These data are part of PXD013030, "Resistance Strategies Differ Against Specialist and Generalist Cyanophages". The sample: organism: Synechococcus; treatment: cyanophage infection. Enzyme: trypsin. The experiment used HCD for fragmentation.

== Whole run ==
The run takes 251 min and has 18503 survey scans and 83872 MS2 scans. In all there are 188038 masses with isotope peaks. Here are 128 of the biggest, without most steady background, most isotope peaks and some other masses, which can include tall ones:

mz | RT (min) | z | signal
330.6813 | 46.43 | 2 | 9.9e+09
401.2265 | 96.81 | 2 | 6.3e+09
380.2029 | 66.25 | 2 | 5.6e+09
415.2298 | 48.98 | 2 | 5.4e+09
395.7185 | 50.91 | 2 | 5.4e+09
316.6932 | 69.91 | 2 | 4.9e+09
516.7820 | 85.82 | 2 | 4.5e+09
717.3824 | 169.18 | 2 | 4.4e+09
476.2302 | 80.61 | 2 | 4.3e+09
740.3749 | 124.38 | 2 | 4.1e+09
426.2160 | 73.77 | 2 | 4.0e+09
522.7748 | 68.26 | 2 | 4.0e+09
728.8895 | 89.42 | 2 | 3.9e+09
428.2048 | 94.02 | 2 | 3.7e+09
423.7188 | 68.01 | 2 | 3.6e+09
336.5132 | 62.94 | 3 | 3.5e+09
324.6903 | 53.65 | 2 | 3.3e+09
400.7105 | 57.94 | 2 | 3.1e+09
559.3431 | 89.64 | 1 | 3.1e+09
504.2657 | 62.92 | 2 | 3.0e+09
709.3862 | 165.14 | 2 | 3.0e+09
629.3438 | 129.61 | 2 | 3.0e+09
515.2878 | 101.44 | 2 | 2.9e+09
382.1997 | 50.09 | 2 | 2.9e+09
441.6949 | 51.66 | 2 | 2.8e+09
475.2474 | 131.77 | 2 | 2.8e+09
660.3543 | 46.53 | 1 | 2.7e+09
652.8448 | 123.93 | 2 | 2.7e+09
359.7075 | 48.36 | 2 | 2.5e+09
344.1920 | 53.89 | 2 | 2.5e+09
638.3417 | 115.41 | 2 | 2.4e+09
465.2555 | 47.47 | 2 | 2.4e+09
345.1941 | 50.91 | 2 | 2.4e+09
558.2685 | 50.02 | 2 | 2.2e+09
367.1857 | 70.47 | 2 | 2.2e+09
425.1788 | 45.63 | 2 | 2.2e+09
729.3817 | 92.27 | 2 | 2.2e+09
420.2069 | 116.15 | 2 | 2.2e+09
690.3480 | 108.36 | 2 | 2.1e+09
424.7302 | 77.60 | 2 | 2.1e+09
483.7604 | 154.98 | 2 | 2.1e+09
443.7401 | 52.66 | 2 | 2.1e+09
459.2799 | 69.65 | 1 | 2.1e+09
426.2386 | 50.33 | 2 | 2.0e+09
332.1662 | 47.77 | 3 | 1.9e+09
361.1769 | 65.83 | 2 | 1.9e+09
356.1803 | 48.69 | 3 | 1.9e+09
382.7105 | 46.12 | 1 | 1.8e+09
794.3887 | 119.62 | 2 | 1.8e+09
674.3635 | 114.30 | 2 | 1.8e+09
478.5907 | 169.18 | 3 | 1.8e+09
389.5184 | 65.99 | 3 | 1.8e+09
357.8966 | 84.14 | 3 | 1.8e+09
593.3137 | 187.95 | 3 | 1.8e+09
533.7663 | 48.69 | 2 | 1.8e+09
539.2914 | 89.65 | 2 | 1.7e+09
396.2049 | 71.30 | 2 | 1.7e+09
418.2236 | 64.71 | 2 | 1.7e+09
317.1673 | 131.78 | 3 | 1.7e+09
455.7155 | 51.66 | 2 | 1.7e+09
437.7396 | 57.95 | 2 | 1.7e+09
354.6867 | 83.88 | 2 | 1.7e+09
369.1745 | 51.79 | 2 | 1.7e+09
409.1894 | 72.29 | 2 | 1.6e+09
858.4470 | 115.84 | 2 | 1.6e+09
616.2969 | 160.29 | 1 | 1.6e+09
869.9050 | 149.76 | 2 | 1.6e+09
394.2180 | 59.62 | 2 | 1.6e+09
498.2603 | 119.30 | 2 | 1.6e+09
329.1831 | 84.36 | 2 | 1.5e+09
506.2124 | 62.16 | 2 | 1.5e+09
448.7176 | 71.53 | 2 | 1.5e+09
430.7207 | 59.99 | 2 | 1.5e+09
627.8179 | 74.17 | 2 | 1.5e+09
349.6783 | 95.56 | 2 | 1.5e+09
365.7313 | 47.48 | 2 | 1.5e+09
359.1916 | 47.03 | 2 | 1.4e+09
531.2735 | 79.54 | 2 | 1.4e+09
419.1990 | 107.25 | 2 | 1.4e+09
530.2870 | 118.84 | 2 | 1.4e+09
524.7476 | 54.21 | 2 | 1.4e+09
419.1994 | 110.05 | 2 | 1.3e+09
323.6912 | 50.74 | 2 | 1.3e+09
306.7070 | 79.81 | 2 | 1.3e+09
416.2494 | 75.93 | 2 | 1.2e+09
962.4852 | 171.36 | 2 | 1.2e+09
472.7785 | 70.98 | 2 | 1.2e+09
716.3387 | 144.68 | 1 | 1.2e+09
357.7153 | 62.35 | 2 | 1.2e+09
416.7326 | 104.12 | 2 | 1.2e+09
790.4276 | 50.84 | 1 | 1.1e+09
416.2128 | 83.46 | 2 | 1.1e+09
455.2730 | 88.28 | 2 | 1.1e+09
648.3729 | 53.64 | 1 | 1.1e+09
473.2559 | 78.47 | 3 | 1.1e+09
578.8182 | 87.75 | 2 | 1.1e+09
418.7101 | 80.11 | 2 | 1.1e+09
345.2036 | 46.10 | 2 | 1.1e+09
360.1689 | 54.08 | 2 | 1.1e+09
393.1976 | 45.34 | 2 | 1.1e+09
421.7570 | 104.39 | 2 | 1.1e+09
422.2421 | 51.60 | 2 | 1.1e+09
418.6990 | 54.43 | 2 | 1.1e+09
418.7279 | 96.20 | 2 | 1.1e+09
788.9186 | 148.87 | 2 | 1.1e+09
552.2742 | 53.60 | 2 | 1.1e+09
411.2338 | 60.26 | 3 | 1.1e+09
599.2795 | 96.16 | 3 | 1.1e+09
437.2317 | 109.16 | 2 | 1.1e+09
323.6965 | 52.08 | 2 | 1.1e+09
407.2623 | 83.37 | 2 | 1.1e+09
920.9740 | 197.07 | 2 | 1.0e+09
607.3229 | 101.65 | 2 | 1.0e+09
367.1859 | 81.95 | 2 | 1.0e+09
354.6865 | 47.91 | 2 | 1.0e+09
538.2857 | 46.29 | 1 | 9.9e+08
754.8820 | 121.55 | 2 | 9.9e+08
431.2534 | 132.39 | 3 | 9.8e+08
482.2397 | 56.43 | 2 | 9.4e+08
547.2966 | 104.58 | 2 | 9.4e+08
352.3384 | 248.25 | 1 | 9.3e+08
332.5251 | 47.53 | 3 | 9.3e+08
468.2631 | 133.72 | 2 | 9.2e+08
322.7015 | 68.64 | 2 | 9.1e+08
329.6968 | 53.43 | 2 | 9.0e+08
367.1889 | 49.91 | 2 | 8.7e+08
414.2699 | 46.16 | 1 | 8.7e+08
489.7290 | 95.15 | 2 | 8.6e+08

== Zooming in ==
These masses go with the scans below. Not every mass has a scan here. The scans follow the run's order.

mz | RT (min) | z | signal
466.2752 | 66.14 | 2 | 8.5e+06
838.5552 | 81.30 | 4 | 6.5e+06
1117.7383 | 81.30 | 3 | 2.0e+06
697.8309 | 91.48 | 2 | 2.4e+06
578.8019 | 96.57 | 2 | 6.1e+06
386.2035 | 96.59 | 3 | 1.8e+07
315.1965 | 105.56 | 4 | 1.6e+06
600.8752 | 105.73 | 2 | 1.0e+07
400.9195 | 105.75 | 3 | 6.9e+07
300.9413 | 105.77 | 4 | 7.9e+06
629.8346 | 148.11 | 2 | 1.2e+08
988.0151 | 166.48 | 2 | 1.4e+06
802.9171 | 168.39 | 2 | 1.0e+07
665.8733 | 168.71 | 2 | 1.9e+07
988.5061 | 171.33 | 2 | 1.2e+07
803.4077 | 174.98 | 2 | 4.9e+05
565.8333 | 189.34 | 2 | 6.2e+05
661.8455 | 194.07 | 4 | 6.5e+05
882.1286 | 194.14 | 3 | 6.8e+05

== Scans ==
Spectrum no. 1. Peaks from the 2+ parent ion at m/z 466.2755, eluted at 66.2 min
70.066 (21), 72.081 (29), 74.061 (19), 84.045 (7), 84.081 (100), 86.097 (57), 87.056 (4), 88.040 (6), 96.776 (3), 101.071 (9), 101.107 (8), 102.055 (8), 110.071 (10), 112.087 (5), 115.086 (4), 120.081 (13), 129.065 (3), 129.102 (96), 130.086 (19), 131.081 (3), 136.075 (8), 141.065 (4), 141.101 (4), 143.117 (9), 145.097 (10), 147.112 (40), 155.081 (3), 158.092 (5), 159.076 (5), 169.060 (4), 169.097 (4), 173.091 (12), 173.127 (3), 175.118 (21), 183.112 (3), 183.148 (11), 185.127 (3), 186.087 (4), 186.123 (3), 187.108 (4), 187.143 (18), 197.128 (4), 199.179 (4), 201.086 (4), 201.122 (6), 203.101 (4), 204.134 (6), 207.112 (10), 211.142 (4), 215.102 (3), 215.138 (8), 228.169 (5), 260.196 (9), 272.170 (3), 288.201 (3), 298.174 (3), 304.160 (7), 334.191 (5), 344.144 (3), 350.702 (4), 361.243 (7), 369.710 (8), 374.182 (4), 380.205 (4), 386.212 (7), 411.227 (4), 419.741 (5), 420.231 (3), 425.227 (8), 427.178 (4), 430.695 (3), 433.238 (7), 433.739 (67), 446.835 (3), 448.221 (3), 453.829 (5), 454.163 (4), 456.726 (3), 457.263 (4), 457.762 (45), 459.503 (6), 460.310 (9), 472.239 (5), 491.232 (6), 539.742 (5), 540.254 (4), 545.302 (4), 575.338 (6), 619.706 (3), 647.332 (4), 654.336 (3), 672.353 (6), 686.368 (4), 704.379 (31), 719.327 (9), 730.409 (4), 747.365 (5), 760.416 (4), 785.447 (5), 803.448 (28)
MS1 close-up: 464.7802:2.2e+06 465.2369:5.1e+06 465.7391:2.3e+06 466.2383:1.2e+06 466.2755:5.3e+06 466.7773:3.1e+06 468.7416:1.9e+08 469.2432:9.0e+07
Proposed sequence: TELQSLIK (0.75)
Fragment assignments: {"y1+": 147.112, "y2+": 260.196, "y4+": 460.310, "b4+": 472.239, "b6+": 672.353, "y1-H2O+": 129.102, "y1-NH3+": 130.086, "b6-H2O+": 654.336, "a1+": 74.061, "a2+": 203.101, "prec-NH3++": 457.762, "Imm-E-H2O": 84.045, "Imm-K-NH3": 84.081, "Imm-L/I": 86.097, "Imm-Q": 101.071, "Imm-K": 101.107, "Imm-E": 102.055}

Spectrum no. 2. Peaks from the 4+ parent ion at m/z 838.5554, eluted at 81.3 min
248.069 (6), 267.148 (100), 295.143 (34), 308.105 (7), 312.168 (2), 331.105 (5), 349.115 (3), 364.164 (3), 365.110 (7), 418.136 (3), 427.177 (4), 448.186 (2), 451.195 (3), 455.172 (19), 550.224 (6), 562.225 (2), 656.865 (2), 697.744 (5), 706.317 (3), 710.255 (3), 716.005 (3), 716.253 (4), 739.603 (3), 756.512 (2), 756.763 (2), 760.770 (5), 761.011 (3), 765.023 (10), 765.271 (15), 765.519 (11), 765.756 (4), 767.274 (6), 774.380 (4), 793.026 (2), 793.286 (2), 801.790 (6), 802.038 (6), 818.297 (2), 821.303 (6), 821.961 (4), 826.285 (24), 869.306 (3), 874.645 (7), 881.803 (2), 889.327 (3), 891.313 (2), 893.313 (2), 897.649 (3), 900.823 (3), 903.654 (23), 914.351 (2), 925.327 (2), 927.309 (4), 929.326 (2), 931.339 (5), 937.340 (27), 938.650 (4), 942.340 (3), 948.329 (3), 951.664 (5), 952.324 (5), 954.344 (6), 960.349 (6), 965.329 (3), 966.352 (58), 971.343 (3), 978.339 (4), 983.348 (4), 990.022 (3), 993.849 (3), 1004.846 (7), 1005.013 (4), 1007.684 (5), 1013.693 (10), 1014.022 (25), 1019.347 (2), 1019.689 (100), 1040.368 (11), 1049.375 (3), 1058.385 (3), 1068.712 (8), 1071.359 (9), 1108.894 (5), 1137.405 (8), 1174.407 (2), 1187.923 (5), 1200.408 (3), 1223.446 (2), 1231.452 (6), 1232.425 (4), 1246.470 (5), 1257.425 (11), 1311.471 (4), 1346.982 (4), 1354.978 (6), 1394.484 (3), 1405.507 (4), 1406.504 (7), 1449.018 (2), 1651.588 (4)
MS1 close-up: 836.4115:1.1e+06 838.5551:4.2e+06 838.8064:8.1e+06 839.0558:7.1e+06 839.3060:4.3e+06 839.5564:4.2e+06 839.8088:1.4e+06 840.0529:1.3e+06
Proposed sequence: FFC[Carbamidomethyl]STSC[Carbamidomethyl]STGHANNEPC[Carbamidomethyl]HGEGSC[Carbamidomethyl]GC[Carbamidomethyl]K[Carbamidomethyl]C[Carbamidomethyl]GE (0.85)
Fragment assignments: {"y3+": 365.110, "y4+": 550.224, "y5+": 710.255, "y6+": 767.274, "y7+": 927.309, "y9+": 1071.359, "y10+": 1200.408, "y11+": 1257.425, "y12+": 1394.484, "y12++": 697.744, "y14+": 1651.588, "y14++": 826.285, "y17++": 1004.846, "y18++": 1040.368, "y19++": 1108.894, "y19+++": 739.603, "y20++": 1137.405, "y21++": 1187.923, "y22++": 1231.452, "y22+++": 821.303, "y23++": 1311.471, "y23+++": 874.645, "y24++": 1354.978, "y24+++": 903.654, "y25++": 1405.507, "y25+++": 937.340, "y26++": 1449.018, "y26+++": 966.352, "y27+++": 1019.689, "y27++++": 765.023, "y28++++": 801.790, "b2+": 295.143, "b3+": 455.172, "b28+++": 1068.712, "y15-H2O++": 881.803, "a2+": 267.148, "a3+": 427.177, "int(C[Carbamidomethyl]S)": 248.069, "int(FC[Carbamidomethyl])": 308.105, "int(C[Carbamidomethyl]ST-H2O)": 331.105, "int(C[Carbamidomethyl]ST)": 349.115, "y27++++ M+1": 765.271, "y27++++ M+2": 765.519, "y28++++ M+1": 802.038}

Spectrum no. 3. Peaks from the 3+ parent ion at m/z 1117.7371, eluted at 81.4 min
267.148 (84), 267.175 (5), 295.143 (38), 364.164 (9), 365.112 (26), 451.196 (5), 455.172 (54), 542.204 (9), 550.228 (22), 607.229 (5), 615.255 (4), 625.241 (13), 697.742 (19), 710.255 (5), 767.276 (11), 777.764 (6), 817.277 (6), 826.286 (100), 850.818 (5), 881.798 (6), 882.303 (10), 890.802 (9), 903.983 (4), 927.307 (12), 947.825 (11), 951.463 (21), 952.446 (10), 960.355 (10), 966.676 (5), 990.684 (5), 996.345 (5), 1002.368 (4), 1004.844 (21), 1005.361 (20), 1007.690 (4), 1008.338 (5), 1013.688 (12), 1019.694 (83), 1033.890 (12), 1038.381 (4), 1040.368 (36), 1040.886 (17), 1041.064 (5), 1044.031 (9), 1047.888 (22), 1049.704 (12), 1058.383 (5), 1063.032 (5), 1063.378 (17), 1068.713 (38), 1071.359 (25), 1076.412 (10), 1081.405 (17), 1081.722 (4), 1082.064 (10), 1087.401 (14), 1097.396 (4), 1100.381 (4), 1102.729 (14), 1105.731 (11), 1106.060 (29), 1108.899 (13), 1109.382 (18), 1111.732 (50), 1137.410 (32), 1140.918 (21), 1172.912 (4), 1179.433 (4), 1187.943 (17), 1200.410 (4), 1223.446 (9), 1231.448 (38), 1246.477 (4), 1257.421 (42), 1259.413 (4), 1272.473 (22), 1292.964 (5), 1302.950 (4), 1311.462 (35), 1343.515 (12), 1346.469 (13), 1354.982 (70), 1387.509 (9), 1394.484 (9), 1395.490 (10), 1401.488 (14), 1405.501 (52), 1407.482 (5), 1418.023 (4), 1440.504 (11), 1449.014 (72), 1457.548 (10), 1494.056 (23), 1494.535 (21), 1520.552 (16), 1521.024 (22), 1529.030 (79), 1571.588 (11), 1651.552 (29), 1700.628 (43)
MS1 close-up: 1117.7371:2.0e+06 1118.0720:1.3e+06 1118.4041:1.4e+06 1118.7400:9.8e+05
Same neutral mass as scan 2, in a different charge state and at about the same time. Shared peaks include that scan's y20++, y21++, y22++, y23++, y24++, y25++, y26++ and y27+++.
Proposed sequence: FFC[Carbamidomethyl]STSC[Carbamidomethyl]STGHANNEPC[Carbamidomethyl]HGEGSC[Carbamidomethyl]GC[Carbamidomethyl]K[Carbamidomethyl]C[Carbamidomethyl]GE (0.90)
Fragment assignments: {"y3+": 365.112, "y4+": 550.228, "y5+": 710.255, "y6+": 767.276, "y7+": 927.307, "y9+": 1071.359, "y10+": 1200.410, "y11+": 1257.421, "y12+": 1394.484, "y12++": 697.742, "y13++": 777.764, "y14+": 1651.552, "y14++": 826.286, "y15++": 890.802, "y16++": 947.825, "y17++": 1004.844, "y18++": 1040.368, "y19++": 1108.899, "y20++": 1137.410, "y21++": 1187.943, "y22++": 1231.448, "y23++": 1311.462, "y24++": 1354.982, "y25++": 1405.501, "y26++": 1449.014, "y27++": 1529.030, "y27+++": 1019.694, "y28+++": 1068.713, "b2+": 295.143, "b3+": 455.172, "b4+": 542.204, "b11+": 1272.473, "b12+": 1343.515, "b13+": 1457.548, "b14+": 1571.588, "b15+": 1700.628, "b15++": 850.818, "b18++": 1047.888, "b19++": 1076.412, "b20++": 1140.918, "b23++": 1292.964, "b25++": 1401.488, "b26++": 1494.056, "y14-H2O++": 817.277, "y15-H2O++": 881.798, "y15-NH3++": 882.303, "y19-NH3++": 1100.381, "y21-NH3++": 1179.433, "y23-NH3++": 1302.950, "y24-NH3++": 1346.469, "b5-H2O+": 625.241, "b13-NH3+": 1440.504, "a2+": 267.148, "prec-H2O+++": 1111.732, "y12+ M+1": 1395.490}

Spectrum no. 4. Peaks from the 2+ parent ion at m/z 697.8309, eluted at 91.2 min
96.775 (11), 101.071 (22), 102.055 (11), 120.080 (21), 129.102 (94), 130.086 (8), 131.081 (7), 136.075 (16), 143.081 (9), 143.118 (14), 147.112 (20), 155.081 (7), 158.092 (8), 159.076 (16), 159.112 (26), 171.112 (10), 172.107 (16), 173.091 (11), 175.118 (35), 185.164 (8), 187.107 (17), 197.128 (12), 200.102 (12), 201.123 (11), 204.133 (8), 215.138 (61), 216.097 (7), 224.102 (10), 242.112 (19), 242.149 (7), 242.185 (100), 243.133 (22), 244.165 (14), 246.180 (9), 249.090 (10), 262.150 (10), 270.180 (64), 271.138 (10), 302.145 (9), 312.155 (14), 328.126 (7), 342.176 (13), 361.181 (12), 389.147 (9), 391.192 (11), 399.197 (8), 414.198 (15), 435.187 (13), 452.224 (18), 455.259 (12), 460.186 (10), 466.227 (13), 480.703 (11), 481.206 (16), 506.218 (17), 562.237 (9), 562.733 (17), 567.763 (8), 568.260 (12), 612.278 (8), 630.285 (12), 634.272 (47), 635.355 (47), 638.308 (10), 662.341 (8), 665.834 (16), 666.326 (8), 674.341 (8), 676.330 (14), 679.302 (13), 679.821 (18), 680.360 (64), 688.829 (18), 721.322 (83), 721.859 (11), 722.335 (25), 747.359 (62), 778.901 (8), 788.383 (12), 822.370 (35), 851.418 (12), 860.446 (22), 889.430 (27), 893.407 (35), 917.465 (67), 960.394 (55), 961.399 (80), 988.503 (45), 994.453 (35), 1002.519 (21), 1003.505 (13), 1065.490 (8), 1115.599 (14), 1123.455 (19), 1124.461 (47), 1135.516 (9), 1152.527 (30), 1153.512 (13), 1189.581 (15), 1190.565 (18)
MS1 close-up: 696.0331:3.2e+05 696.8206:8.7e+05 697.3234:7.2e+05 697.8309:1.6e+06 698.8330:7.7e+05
Proposed sequence: EISATATPGDGGYR (0.99)
Fragment assignments: {"y1+": 175.118, "y4+": 452.224, "y7+": 721.322, "y8+": 822.370, "y9+": 893.407, "y10+": 994.453, "y11+": 1065.490, "y12+": 1152.527, "b2+": 243.133, "y1-NH3+": 158.092, "y12-H2O++": 567.763, "b3-H2O+": 312.155, "a1+": 102.055, "a2+": 215.138, "prec-H2O++": 688.829, "Imm-Y": 136.075}

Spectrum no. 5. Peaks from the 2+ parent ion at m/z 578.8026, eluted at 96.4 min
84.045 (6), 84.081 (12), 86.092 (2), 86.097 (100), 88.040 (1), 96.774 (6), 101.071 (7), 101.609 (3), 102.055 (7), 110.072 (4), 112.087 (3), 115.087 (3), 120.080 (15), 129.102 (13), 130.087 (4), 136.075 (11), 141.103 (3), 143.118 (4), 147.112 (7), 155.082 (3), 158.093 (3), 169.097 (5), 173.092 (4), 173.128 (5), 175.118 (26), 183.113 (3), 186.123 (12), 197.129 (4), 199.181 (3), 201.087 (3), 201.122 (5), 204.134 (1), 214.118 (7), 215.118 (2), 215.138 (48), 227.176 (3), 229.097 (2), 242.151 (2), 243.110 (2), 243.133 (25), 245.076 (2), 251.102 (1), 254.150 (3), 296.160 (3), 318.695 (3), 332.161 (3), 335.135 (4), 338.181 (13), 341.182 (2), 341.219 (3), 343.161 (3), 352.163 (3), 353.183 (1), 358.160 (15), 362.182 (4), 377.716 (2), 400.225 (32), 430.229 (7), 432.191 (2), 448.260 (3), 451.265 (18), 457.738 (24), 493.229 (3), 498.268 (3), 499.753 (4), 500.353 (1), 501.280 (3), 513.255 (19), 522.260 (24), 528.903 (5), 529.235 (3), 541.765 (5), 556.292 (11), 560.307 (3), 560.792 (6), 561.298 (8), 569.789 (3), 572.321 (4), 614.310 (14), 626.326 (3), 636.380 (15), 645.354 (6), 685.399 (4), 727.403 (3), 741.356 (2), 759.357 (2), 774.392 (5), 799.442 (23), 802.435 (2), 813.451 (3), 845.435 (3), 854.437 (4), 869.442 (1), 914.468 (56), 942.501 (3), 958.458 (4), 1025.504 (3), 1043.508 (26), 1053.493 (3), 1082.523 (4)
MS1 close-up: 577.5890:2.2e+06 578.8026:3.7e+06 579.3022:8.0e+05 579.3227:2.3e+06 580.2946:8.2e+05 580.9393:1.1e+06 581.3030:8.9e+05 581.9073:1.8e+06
Proposed sequence: IEDYK[Carbamidomethyl]IYR (0.90)
Fragment assignments: {"y1+": 175.118, "y2+": 338.181, "y3+": 451.265, "y4+": 636.380, "y4++": 318.695, "y5+": 799.442, "y5++": 400.225, "y6+": 914.468, "y6++": 457.738, "y7+": 1043.508, "y7++": 522.260, "b2+": 243.133, "b3+": 358.160, "y1-NH3+": 158.093, "y7-H2O+": 1025.504, "y7-H2O++": 513.255, "a2+": 215.138, "int(ED)": 245.076, "Imm-E-H2O": 84.045, "Imm-L/I": 86.097, "Imm-D": 88.040, "Imm-E": 102.055, "Imm-R-NH3": 112.087, "Imm-Y": 136.075}

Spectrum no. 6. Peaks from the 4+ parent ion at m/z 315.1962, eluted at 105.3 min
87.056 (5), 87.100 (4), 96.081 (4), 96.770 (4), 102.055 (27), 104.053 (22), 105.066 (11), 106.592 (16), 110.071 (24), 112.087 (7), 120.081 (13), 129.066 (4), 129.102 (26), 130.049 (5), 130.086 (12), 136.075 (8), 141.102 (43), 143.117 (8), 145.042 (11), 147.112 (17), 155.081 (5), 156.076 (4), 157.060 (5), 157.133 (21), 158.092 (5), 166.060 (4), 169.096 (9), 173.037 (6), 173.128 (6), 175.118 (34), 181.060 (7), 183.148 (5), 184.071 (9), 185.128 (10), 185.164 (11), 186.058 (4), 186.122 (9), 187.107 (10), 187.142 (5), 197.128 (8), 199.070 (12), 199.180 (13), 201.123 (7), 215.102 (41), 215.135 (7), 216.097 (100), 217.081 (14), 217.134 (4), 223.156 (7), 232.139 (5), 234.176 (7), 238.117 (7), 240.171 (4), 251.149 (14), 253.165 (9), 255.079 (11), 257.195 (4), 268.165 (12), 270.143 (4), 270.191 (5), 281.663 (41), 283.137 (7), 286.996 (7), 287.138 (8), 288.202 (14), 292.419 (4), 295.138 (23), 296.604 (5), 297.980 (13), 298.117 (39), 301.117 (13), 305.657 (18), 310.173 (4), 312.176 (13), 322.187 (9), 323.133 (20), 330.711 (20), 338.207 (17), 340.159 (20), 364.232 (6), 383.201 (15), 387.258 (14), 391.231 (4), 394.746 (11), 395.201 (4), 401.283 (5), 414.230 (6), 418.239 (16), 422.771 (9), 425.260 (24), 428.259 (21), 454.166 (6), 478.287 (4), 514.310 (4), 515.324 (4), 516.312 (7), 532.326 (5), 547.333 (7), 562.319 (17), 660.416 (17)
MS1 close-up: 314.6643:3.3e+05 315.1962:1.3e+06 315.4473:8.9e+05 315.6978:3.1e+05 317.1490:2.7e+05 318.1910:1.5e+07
Proposed sequence: [Carbamidomethyl]-KVEAIIRPFK (0.25); K[Carbamidomethyl]VEAIIRPFK (0.10)
Fragment assignments (top candidate): {"y1+": 147.112, "y3+": 391.231, "y4+": 547.333, "y5+": 660.416, "y5++": 330.711, "y7++": 422.771, "b1+": 186.122, "b3+": 414.230, "y1-H2O+": 129.102, "y1-NH3+": 130.086, "y8-H2O++": 478.287, "b2-NH3+": 268.165, "a2+": 257.195, "Imm-E": 102.055, "Imm-R-NH3": 112.087, "Imm-F": 120.081}

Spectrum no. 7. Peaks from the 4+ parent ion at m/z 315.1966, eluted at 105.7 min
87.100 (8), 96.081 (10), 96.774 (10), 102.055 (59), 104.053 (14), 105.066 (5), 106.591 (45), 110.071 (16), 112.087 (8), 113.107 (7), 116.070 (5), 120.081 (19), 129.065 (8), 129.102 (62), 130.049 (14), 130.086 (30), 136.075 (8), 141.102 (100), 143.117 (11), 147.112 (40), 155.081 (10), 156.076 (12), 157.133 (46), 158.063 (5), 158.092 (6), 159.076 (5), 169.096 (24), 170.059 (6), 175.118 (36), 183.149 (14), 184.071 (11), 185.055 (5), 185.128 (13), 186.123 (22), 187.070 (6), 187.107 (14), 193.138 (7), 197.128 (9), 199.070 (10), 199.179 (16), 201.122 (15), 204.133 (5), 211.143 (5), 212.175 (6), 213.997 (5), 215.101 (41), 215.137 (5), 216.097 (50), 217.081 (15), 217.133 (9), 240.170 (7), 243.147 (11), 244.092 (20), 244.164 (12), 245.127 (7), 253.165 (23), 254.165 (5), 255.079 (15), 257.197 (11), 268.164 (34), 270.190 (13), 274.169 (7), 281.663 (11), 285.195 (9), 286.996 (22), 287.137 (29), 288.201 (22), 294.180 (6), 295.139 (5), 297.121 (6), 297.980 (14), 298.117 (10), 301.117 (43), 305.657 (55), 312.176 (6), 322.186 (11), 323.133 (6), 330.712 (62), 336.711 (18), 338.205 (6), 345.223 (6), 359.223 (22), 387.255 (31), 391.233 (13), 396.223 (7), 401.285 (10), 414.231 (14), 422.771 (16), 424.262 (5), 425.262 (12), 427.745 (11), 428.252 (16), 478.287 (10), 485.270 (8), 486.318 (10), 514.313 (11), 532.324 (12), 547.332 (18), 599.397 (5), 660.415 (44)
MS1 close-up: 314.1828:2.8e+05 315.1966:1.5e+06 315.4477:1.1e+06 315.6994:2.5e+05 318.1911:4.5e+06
Proposed sequence: [Carbamidomethyl]-KVEAIIRPFK (0.55); K[Carbamidomethyl]VEAIIRPFK (0.30)
Fragment assignments (top candidate): {"y1+": 147.112, "y2+": 294.180, "y3+": 391.233, "y4+": 547.332, "y4++": 274.169, "y5+": 660.415, "y5++": 330.712, "y6++": 387.255, "y7++": 422.771, "b1+": 186.123, "b3+": 414.231, "b4+": 485.270, "y1-H2O+": 129.102, "y1-NH3+": 130.086, "y8-H2O++": 478.287, "b2-NH3+": 268.164, "b3-H2O+": 396.223, "a2+": 257.197, "int(IRPF)": 514.313, "Imm-E": 102.055, "Imm-R-NH3": 112.087, "Imm-F": 120.081}

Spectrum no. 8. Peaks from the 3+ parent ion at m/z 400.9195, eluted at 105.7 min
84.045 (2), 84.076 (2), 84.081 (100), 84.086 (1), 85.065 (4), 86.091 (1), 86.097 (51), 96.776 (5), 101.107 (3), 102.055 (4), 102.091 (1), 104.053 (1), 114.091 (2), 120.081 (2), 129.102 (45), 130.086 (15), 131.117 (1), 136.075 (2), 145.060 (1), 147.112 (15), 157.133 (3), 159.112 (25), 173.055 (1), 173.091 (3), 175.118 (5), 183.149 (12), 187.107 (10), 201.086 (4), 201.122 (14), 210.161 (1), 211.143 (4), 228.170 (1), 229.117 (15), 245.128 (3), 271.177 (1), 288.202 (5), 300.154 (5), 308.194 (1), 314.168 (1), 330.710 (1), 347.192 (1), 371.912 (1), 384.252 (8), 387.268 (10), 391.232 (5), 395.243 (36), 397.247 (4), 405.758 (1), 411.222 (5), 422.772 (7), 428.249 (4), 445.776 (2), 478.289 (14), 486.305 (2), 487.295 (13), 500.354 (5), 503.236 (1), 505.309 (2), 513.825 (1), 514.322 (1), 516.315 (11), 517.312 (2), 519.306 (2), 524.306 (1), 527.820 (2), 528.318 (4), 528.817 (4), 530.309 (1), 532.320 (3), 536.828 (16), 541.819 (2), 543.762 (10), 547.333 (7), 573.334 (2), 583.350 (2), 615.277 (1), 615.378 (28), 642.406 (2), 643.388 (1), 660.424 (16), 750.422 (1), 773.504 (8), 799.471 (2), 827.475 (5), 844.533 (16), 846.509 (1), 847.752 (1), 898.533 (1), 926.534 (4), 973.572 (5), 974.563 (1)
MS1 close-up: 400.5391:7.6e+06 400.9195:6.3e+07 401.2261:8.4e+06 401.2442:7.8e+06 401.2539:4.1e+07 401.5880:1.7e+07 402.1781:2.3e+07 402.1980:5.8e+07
Proposed sequence: KVEAIIRPFK (0.99)
Fragment assignments: {"y1+": 147.112, "y3+": 391.232, "y4+": 547.333, "y5+": 660.424, "y5++": 330.710, "y6+": 773.504, "y7+": 844.533, "y7++": 422.772, "y8+": 973.572, "y8++": 487.295, "y9++": 536.828, "b2+": 228.170, "b4+": 428.249, "b7++": 405.758, "b9++": 527.820, "y1-H2O+": 129.102, "y1-NH3+": 130.086, "y4-NH3+": 530.309, "y5-NH3+": 643.388, "y8-H2O++": 478.289, "y9-NH3++": 528.318, "b2-H2O+": 210.161, "b2-NH3+": 211.143, "b4-NH3+": 411.222, "b5-NH3+": 524.306, "b7-NH3++": 397.247, "b8-NH3++": 445.776, "b9-NH3++": 519.306, "a1+": 101.107, "prec-NH3+++": 395.243, "int(EA-CO)": 173.091, "int(EA)": 201.086, "int(VE-CO)": 201.122, "int(VE)": 229.117, "int(PF)": 245.128, "int(VEA)": 300.154, "int(EAI)": 314.168, "Imm-E-H2O": 84.045, "Imm-K-NH3": 84.081, "Imm-L/I": 86.097, "Imm-E": 102.055, "Imm-F": 120.081, "y9-NH3++ M+1": 528.817}

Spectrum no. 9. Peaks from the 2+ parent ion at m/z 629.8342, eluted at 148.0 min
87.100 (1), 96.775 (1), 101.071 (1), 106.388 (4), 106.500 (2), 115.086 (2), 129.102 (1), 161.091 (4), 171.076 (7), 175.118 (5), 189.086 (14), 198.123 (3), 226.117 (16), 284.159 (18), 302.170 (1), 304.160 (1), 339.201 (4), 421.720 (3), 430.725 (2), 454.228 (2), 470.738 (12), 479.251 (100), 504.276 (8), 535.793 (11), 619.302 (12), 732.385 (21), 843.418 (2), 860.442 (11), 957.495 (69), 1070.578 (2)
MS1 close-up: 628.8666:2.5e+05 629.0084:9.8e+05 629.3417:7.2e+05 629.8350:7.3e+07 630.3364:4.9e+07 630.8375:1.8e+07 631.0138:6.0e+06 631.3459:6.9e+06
Proposed sequence: TSLPQIDSLER (0.99)
Fragment assignments: {"y1+": 175.118, "y2+": 304.160, "y4+": 504.276, "y5+": 619.302, "y6+": 732.385, "y7+": 860.442, "y7++": 430.725, "y8+": 957.495, "y8++": 479.251, "y9+": 1070.578, "y9++": 535.793, "b2+": 189.086, "b3+": 302.170, "y7-NH3+": 843.418, "y7-H2O++": 421.720, "y8-NH3++": 470.738, "b2-H2O+": 171.076, "b3-H2O+": 284.159, "a2+": 161.091, "int(PQ-CO)": 198.123, "int(PQ)": 226.117, "int(LPQ)": 339.201, "int(PQID)": 454.228, "Imm-Q": 101.071}

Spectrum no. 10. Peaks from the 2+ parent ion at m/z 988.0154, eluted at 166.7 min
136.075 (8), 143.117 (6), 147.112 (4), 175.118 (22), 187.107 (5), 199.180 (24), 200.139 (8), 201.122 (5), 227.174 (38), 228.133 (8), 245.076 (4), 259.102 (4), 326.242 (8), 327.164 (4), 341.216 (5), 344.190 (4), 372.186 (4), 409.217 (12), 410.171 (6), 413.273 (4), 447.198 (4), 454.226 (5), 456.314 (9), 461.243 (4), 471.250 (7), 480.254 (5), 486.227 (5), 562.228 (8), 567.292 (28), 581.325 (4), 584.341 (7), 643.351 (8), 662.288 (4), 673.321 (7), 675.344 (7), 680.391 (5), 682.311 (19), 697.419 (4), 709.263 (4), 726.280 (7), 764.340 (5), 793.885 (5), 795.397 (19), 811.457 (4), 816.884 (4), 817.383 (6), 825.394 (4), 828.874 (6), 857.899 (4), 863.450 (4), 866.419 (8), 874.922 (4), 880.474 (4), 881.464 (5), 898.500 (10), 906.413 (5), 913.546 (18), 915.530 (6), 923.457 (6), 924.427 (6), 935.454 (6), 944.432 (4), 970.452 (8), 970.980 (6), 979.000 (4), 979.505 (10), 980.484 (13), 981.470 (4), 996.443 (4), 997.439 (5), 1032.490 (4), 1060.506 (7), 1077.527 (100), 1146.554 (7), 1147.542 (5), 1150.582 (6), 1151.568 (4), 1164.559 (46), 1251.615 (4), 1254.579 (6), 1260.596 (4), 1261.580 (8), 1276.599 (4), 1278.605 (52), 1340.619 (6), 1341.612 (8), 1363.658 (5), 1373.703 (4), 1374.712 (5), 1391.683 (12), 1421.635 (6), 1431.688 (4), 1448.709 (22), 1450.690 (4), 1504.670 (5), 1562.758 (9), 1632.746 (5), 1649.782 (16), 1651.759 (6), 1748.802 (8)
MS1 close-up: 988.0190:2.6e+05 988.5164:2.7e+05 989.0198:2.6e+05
Proposed sequence: LLVSNGLNSPGQLDSASFR (0.99)
Fragment assignments: {"y1+": 175.118, "y3+": 409.217, "y4+": 480.254, "y5+": 567.292, "y6+": 682.311, "y7+": 795.397, "y8+": 923.457, "y9+": 980.484, "y10+": 1077.527, "y11+": 1164.559, "y12+": 1278.605, "y13+": 1391.683, "y14+": 1448.709, "y15+": 1562.758, "y16+": 1649.782, "y16++": 825.394, "y17++": 874.922, "b2+": 227.174, "b3+": 326.242, "b4+": 413.273, "b6+": 584.341, "b7+": 697.419, "b8+": 811.457, "b9+": 898.500, "y10-NH3+": 1060.506, "y11-H2O+": 1146.554, "y11-NH3+": 1147.542, "y12-H2O+": 1260.596, "y12-NH3+": 1261.580, "y14-NH3+": 1431.688, "y16-NH3+": 1632.746, "y16-NH3++": 816.884, "y17-NH3++": 866.419, "b7-NH3+": 680.391, "b9-NH3+": 881.464, "a2+": 199.180, "prec-H2O++": 979.000, "prec-NH3++": 979.505, "int(VS)": 187.107, "int(LN-CO)": 200.139, "int(LN)": 228.133, "int(SNG)": 259.102, "int(SNGL)": 372.186, "y16-NH3++ M+1": 817.383}

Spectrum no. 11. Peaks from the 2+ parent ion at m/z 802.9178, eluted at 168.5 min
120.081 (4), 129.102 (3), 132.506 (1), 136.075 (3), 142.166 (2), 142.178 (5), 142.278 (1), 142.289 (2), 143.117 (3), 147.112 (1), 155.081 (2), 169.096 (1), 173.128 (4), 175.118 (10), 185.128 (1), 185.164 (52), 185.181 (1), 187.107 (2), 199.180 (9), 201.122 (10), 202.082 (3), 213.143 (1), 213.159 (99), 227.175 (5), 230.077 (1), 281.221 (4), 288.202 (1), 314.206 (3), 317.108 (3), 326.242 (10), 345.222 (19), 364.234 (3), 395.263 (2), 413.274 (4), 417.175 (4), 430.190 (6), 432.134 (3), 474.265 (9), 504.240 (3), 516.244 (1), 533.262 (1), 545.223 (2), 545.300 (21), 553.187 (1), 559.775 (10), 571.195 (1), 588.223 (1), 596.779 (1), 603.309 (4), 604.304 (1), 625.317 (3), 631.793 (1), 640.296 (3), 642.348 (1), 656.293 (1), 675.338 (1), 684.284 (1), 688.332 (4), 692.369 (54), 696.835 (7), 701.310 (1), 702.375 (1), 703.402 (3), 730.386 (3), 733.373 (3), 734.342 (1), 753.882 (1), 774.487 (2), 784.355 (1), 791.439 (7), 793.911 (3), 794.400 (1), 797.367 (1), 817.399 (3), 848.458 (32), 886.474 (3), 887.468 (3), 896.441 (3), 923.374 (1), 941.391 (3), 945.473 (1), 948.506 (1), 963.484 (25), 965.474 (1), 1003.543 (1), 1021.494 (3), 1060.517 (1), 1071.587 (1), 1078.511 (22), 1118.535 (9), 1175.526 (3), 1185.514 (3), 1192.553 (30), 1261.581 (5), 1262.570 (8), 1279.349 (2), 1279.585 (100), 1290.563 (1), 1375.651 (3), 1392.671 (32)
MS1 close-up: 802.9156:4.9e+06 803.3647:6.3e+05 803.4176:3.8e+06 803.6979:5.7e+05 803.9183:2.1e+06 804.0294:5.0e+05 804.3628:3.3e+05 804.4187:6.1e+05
Proposed sequence: VLISNDDGVFAEGIR (0.99)
Fragment assignments: {"y1+": 175.118, "y2+": 288.202, "y3+": 345.222, "y4+": 474.265, "y5+": 545.300, "y6+": 692.369, "y7+": 791.439, "y8+": 848.458, "y9+": 963.484, "y10+": 1078.511, "y11+": 1192.553, "y11++": 596.779, "y12+": 1279.585, "y12++": 640.296, "y13+": 1392.671, "y13++": 696.835, "b2+": 213.159, "b3+": 326.242, "b4+": 413.274, "b6+": 642.348, "b10+": 1060.517, "y6-NH3+": 675.338, "y9-H2O+": 945.473, "y11-NH3+": 1175.526, "y12-H2O+": 1261.581, "y12-NH3+": 1262.570, "y13-NH3+": 1375.651, "b4-H2O+": 395.263, "b6-NH3+": 625.317, "b8-NH3+": 797.367, "a2+": 185.164, "prec-H2O++": 793.911, "prec-NH3++": 794.400, "int(IS-CO)": 173.128, "int(LI-CO)": 199.180, "int(IS)": 201.122, "int(SN)": 202.082, "int(LI)": 227.175, "int(ND)": 230.077, "int(LIS)": 314.206, "int(SND)": 317.108, "int(ISND)": 430.190, "int(SNDD)": 432.134, "Imm-F": 120.081}

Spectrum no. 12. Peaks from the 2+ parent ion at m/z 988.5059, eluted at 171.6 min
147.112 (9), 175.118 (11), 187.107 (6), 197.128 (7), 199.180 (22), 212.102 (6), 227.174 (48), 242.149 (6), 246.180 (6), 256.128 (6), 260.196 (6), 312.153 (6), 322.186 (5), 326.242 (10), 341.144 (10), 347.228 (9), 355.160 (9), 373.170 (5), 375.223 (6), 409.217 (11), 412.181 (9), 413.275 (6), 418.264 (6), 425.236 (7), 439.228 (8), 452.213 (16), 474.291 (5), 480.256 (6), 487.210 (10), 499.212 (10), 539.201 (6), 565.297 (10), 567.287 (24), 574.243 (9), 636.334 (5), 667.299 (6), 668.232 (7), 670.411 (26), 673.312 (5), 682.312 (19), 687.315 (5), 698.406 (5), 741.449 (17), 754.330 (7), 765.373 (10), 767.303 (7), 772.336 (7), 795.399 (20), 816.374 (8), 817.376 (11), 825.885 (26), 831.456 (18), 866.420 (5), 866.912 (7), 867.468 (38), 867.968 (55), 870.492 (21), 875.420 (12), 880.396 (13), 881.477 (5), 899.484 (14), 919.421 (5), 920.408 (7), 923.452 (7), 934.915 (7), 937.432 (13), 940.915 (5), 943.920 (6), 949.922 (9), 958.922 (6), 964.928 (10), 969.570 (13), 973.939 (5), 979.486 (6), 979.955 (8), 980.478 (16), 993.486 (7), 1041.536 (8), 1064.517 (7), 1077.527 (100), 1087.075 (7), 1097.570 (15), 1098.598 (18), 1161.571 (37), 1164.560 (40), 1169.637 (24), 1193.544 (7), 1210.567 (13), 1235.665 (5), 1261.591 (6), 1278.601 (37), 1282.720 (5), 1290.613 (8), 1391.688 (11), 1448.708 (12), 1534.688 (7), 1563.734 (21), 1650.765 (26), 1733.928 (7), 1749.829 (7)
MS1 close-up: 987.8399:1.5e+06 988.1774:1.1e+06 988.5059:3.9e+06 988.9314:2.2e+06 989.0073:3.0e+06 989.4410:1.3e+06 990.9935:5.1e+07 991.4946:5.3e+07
Compared with scan 10, this peptide measures about 0.98 Da heavier. Shared peaks include that scan's y7+, y8+, y9+, y10+, y11+, y12+, y13+ and y14+. Shifted by that mass, divided by the ion's charge: scan 10's b7+ to 698.406, b9+ to 899.484, y15+ to 1563.734, y16+ to 1650.765, y16++ to 825.885.
Proposed sequence: LLVSN[Deamidated]GLNSPGQLDSASFR (0.99)
Fragment assignments: {"y1+": 175.118, "y2+": 322.186, "y3+": 409.217, "y4+": 480.256, "y5+": 567.287, "y6+": 682.312, "y7+": 795.399, "y8+": 923.452, "y9+": 980.478, "y10+": 1077.527, "y11+": 1164.560, "y12+": 1278.601, "y13+": 1391.688, "y14+": 1448.708, "y15+": 1563.734, "y16+": 1650.765, "y16++": 825.885, "y17+": 1749.829, "y17++": 875.420, "b2+": 227.174, "b3+": 326.242, "b4+": 413.275, "b7+": 698.406, "b9+": 899.484, "y16-NH3++": 817.376, "y17-H2O++": 866.420, "y17-NH3++": 866.912, "b9-H2O+": 881.477, "a2+": 199.180, "a7+": 670.411, "int(VS)": 187.107, "int(QL)": 242.149, "int(SN[Deamidated]GL)": 373.170}

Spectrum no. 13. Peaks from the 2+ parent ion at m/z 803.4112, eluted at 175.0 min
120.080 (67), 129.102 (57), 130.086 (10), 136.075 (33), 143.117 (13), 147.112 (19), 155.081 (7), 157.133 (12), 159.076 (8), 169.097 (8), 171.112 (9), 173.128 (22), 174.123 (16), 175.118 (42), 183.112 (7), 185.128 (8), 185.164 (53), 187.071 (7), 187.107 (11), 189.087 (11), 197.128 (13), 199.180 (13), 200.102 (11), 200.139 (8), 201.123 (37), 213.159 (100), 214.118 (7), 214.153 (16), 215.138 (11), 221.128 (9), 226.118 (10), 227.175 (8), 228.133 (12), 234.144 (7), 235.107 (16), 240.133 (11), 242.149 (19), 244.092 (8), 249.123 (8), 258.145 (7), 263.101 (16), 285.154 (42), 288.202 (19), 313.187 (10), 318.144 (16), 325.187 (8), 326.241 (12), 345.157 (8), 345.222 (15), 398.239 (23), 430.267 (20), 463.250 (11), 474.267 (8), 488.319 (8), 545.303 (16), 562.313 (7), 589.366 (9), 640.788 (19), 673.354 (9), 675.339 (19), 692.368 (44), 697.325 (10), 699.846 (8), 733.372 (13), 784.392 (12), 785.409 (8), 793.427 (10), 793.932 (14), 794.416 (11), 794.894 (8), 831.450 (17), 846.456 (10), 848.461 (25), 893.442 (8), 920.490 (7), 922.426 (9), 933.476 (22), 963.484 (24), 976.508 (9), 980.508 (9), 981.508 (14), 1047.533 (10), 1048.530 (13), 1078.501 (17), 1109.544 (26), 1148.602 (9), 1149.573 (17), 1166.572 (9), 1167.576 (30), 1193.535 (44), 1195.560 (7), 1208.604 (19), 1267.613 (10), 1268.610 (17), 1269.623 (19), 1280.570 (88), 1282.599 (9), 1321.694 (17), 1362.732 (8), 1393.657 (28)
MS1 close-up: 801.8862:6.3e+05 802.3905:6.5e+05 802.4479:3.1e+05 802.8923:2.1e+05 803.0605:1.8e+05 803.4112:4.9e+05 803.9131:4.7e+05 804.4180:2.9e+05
Compared with scan 11, this peptide measures about 0.99 Da heavier. Shared peaks include that scan's y2+, y3+, y4+, y5+, y6+, y8+, y9+ and y10+. Shifted by that mass, divided by the ion's charge: scan 11's y11+ to 1193.535, y12+ to 1280.570, y12++ to 640.788, y13+ to 1393.657, y13++ to 697.325.
Proposed sequence: VLISN[Deamidated]DDGVFAEGIR (0.99)
Fragment assignments: {"y1+": 175.118, "y2+": 288.202, "y3+": 345.222, "y4+": 474.267, "y5+": 545.303, "y6+": 692.368, "y8+": 848.461, "y9+": 963.484, "y10+": 1078.501, "y11+": 1193.535, "y12+": 1280.570, "y12++": 640.788, "y13+": 1393.657, "y13++": 697.325, "b2+": 213.159, "b3+": 326.241, "y6-NH3+": 675.339, "a2+": 185.164, "prec-NH3++": 794.894, "Imm-F": 120.080}

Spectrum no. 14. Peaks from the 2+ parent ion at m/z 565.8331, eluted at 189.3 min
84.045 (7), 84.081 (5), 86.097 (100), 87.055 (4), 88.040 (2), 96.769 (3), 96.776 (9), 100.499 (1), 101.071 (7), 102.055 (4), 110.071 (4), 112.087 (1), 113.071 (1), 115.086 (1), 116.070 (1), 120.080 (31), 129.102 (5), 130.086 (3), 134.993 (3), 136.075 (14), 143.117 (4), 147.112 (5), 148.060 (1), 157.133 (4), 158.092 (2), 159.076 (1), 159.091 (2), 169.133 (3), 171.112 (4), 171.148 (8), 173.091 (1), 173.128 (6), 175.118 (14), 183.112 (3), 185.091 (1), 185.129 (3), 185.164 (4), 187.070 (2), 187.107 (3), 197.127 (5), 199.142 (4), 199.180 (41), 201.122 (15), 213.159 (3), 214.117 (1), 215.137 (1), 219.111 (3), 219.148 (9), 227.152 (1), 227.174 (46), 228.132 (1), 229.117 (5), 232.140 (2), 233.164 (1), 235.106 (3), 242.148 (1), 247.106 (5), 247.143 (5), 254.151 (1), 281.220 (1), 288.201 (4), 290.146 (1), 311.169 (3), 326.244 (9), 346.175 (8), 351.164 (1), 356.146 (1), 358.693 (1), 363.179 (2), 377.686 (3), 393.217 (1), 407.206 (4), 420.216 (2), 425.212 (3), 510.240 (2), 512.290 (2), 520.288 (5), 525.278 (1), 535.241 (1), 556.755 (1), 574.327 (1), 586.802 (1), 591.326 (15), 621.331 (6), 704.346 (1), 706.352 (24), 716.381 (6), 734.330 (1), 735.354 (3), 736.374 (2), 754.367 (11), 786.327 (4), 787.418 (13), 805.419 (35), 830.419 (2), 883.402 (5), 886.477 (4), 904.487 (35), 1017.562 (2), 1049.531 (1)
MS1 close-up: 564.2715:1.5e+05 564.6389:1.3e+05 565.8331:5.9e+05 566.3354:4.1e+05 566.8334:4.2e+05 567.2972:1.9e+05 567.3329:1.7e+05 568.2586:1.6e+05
Proposed sequence: LLVVDALTMR (0.99)
Fragment assignments: {"y1+": 175.118, "y3+": 407.206, "y4+": 520.288, "y5+": 591.326, "y6+": 706.352, "y7+": 805.419, "y8+": 904.487, "y9+": 1017.562, "b2+": 227.174, "b3+": 326.244, "y1-NH3+": 158.092, "y8-H2O+": 886.477, "a2+": 199.180, "int(AL-CO)": 157.133, "int(DA-CO)": 159.076, "int(VV-CO)": 171.148, "int(AL)": 185.129, "int(LV-CO)": 185.164, "int(DA)": 187.070, "int(LT-H2O)": 197.127, "int(VV)": 199.142, "int(LV)": 213.159, "int(LT)": 215.137, "int(LTM)": 346.175, "Imm-L/I": 86.097, "Imm-D": 88.040, "Imm-R-NH3": 112.087}

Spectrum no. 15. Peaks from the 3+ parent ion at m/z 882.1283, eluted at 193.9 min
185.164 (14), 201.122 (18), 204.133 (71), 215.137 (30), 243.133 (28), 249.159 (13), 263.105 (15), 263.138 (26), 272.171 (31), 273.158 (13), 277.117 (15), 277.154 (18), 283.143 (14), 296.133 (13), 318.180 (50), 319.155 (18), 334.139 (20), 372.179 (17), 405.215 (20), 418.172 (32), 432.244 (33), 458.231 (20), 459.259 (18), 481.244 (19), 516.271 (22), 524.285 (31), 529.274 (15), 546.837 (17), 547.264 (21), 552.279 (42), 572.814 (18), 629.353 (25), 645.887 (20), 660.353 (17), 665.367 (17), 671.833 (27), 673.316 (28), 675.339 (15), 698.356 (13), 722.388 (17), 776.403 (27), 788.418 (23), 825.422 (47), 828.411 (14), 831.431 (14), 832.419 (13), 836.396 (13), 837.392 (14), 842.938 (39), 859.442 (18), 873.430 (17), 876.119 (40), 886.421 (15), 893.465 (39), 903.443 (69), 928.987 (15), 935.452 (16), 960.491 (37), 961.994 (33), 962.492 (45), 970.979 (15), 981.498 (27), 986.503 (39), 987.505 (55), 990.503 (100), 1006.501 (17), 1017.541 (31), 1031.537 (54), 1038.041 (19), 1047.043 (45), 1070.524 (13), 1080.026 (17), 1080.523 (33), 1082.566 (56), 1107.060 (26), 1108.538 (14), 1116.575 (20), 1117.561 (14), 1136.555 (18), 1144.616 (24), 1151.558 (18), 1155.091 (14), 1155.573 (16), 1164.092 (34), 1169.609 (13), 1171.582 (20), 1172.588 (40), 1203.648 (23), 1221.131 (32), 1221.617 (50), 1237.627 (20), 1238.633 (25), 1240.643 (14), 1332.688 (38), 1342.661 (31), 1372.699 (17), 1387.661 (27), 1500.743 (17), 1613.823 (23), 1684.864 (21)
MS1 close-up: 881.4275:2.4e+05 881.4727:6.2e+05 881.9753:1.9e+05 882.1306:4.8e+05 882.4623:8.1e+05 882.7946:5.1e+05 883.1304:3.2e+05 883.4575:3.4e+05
Proposed sequence: GLFYAIGHTPNTDLLKDQIDLDGK (0.99)
Fragment assignments: {"y2+": 204.133, "y4+": 432.244, "y5+": 547.264, "y6+": 660.353, "y7+": 788.418, "y8+": 903.443, "y9+": 1031.537, "y9++": 516.271, "y10+": 1144.616, "y10++": 572.814, "y11++": 629.353, "y15+": 1684.864, "y15++": 842.938, "y16++": 893.465, "y17++": 961.994, "y18++": 990.503, "y19++": 1047.043, "y20++": 1082.566, "y21++": 1164.092, "y21+++": 776.403, "y22++": 1237.627, "y22+++": 825.422, "b3+": 318.180, "b4+": 481.244, "b5+": 552.279, "b6+": 665.367, "b7+": 722.388, "b8+": 859.442, "b9+": 960.491, "b10++": 529.274, "b11+": 1171.582, "b13+": 1387.661, "b14+": 1500.743, "b15+": 1613.823, "b17++": 928.987, "b20++": 1107.060, "b22++": 1221.131, "y8-NH3+": 886.421, "y18-H2O++": 981.498, "y19-H2O++": 1038.041, "y21-NH3++": 1155.573, "b21-NH3++": 1155.091, "a5+": 524.285, "prec-H2O+++": 876.119, "int(GHT)": 296.133, "int(YAIG)": 405.215, "y17++ M+1": 962.492}

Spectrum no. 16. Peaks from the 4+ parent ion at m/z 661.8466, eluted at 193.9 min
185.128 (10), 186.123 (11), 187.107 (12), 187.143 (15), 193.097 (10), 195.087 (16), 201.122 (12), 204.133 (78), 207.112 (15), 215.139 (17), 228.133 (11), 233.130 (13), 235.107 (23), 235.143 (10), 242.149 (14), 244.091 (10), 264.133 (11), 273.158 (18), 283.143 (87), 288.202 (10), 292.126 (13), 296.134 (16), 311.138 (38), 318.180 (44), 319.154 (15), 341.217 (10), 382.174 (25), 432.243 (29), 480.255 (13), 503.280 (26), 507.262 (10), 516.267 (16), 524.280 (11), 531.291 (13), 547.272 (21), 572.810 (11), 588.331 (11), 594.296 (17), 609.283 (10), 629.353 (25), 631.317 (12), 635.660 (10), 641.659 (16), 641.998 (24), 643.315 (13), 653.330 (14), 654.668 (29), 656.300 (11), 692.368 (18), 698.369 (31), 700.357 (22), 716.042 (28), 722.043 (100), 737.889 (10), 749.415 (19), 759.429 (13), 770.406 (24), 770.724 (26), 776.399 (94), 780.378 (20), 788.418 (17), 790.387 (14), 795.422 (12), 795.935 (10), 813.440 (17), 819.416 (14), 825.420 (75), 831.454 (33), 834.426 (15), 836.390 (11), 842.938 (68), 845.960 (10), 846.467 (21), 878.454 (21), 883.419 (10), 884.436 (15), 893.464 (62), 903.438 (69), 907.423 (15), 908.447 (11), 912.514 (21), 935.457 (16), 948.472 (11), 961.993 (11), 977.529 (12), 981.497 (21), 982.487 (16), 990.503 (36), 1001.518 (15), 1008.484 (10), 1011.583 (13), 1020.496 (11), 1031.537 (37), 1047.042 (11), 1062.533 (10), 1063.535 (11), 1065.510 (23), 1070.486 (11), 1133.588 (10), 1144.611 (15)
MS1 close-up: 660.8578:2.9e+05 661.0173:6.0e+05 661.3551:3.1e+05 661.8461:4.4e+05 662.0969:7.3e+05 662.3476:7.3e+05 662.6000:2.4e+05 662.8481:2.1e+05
The same neutral mass as scan 15, at another charge and at about the same time. The peaks in common include scan 15's y11++, y15++, y16++, y17++, y18++, y19++, y21+++ and y22+++.
Proposed sequence: GLFYAIGHTPNTDLLKDQIDLDGK (0.99)
Fragment assignments: {"y2+": 204.133, "y4+": 432.243, "y5+": 547.272, "y7+": 788.418, "y8+": 903.438, "y9+": 1031.537, "y9++": 516.267, "y10+": 1144.611, "y10++": 572.810, "y11++": 629.353, "y15++": 842.938, "y16++": 893.464, "y17++": 961.993, "y17+++": 641.659, "y18++": 990.503, "y19++": 1047.042, "y19+++": 698.369, "y20+++": 722.043, "y21+++": 776.399, "y22+++": 825.420, "b3+": 318.180, "y2-H2O+": 186.123, "y2-NH3+": 187.107, "y7-H2O+": 770.406, "y9-H2O++": 507.262, "y15-NH3++": 834.426, "y18-H2O++": 981.497, "int(AI)": 185.128, "int(GH)": 195.087, "int(YA-CO)": 207.112, "int(YA)": 235.107, "int(QI)": 242.149, "int(DQ)": 244.091, "int(FY-CO)": 283.143, "int(GHT)": 296.134, "int(FY)": 311.138, "int(FYA)": 382.174, "y17+++ M+1": 641.998}

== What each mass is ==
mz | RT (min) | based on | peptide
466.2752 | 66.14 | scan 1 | TELQSLIK (uncertain)
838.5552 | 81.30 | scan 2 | FFC[Carbamidomethyl]STSC[Carbamidomethyl]STGHANNEPC[Carbamidomethyl]HGEGSC[Carbamidomethyl]GC[Carbamidomethyl]K[Carbamidomethyl]C[Carbamidomethyl]GE
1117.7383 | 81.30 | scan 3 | FFC[Carbamidomethyl]STSC[Carbamidomethyl]STGHANNEPC[Carbamidomethyl]HGEGSC[Carbamidomethyl]GC[Carbamidomethyl]K[Carbamidomethyl]C[Carbamidomethyl]GE
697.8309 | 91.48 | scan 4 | EISATATPGDGGYR
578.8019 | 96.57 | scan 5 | IEDYK[Carbamidomethyl]IYR
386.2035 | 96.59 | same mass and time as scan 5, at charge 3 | IEDYK[Carbamidomethyl]IYR
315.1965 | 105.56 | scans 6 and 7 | [Carbamidomethyl]-KVEAIIRPFK (site uncertain)
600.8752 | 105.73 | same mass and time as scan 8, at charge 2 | KVEAIIRPFK
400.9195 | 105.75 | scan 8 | KVEAIIRPFK
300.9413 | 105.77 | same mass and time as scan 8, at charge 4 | KVEAIIRPFK
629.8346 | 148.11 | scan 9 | TSLPQIDSLER
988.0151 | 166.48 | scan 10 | LLVSNGLNSPGQLDSASFR
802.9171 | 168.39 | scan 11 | VLISNDDGVFAEGIR
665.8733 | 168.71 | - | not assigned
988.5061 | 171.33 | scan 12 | LLVSN[Deamidated]GLNSPGQLDSASFR
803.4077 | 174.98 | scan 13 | VLISN[Deamidated]DDGVFAEGIR
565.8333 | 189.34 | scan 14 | LLVVDALTMR
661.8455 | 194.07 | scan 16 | GLFYAIGHTPNTDLLKDQIDLDGK
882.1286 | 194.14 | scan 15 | GLFYAIGHTPNTDLLKDQIDLDGK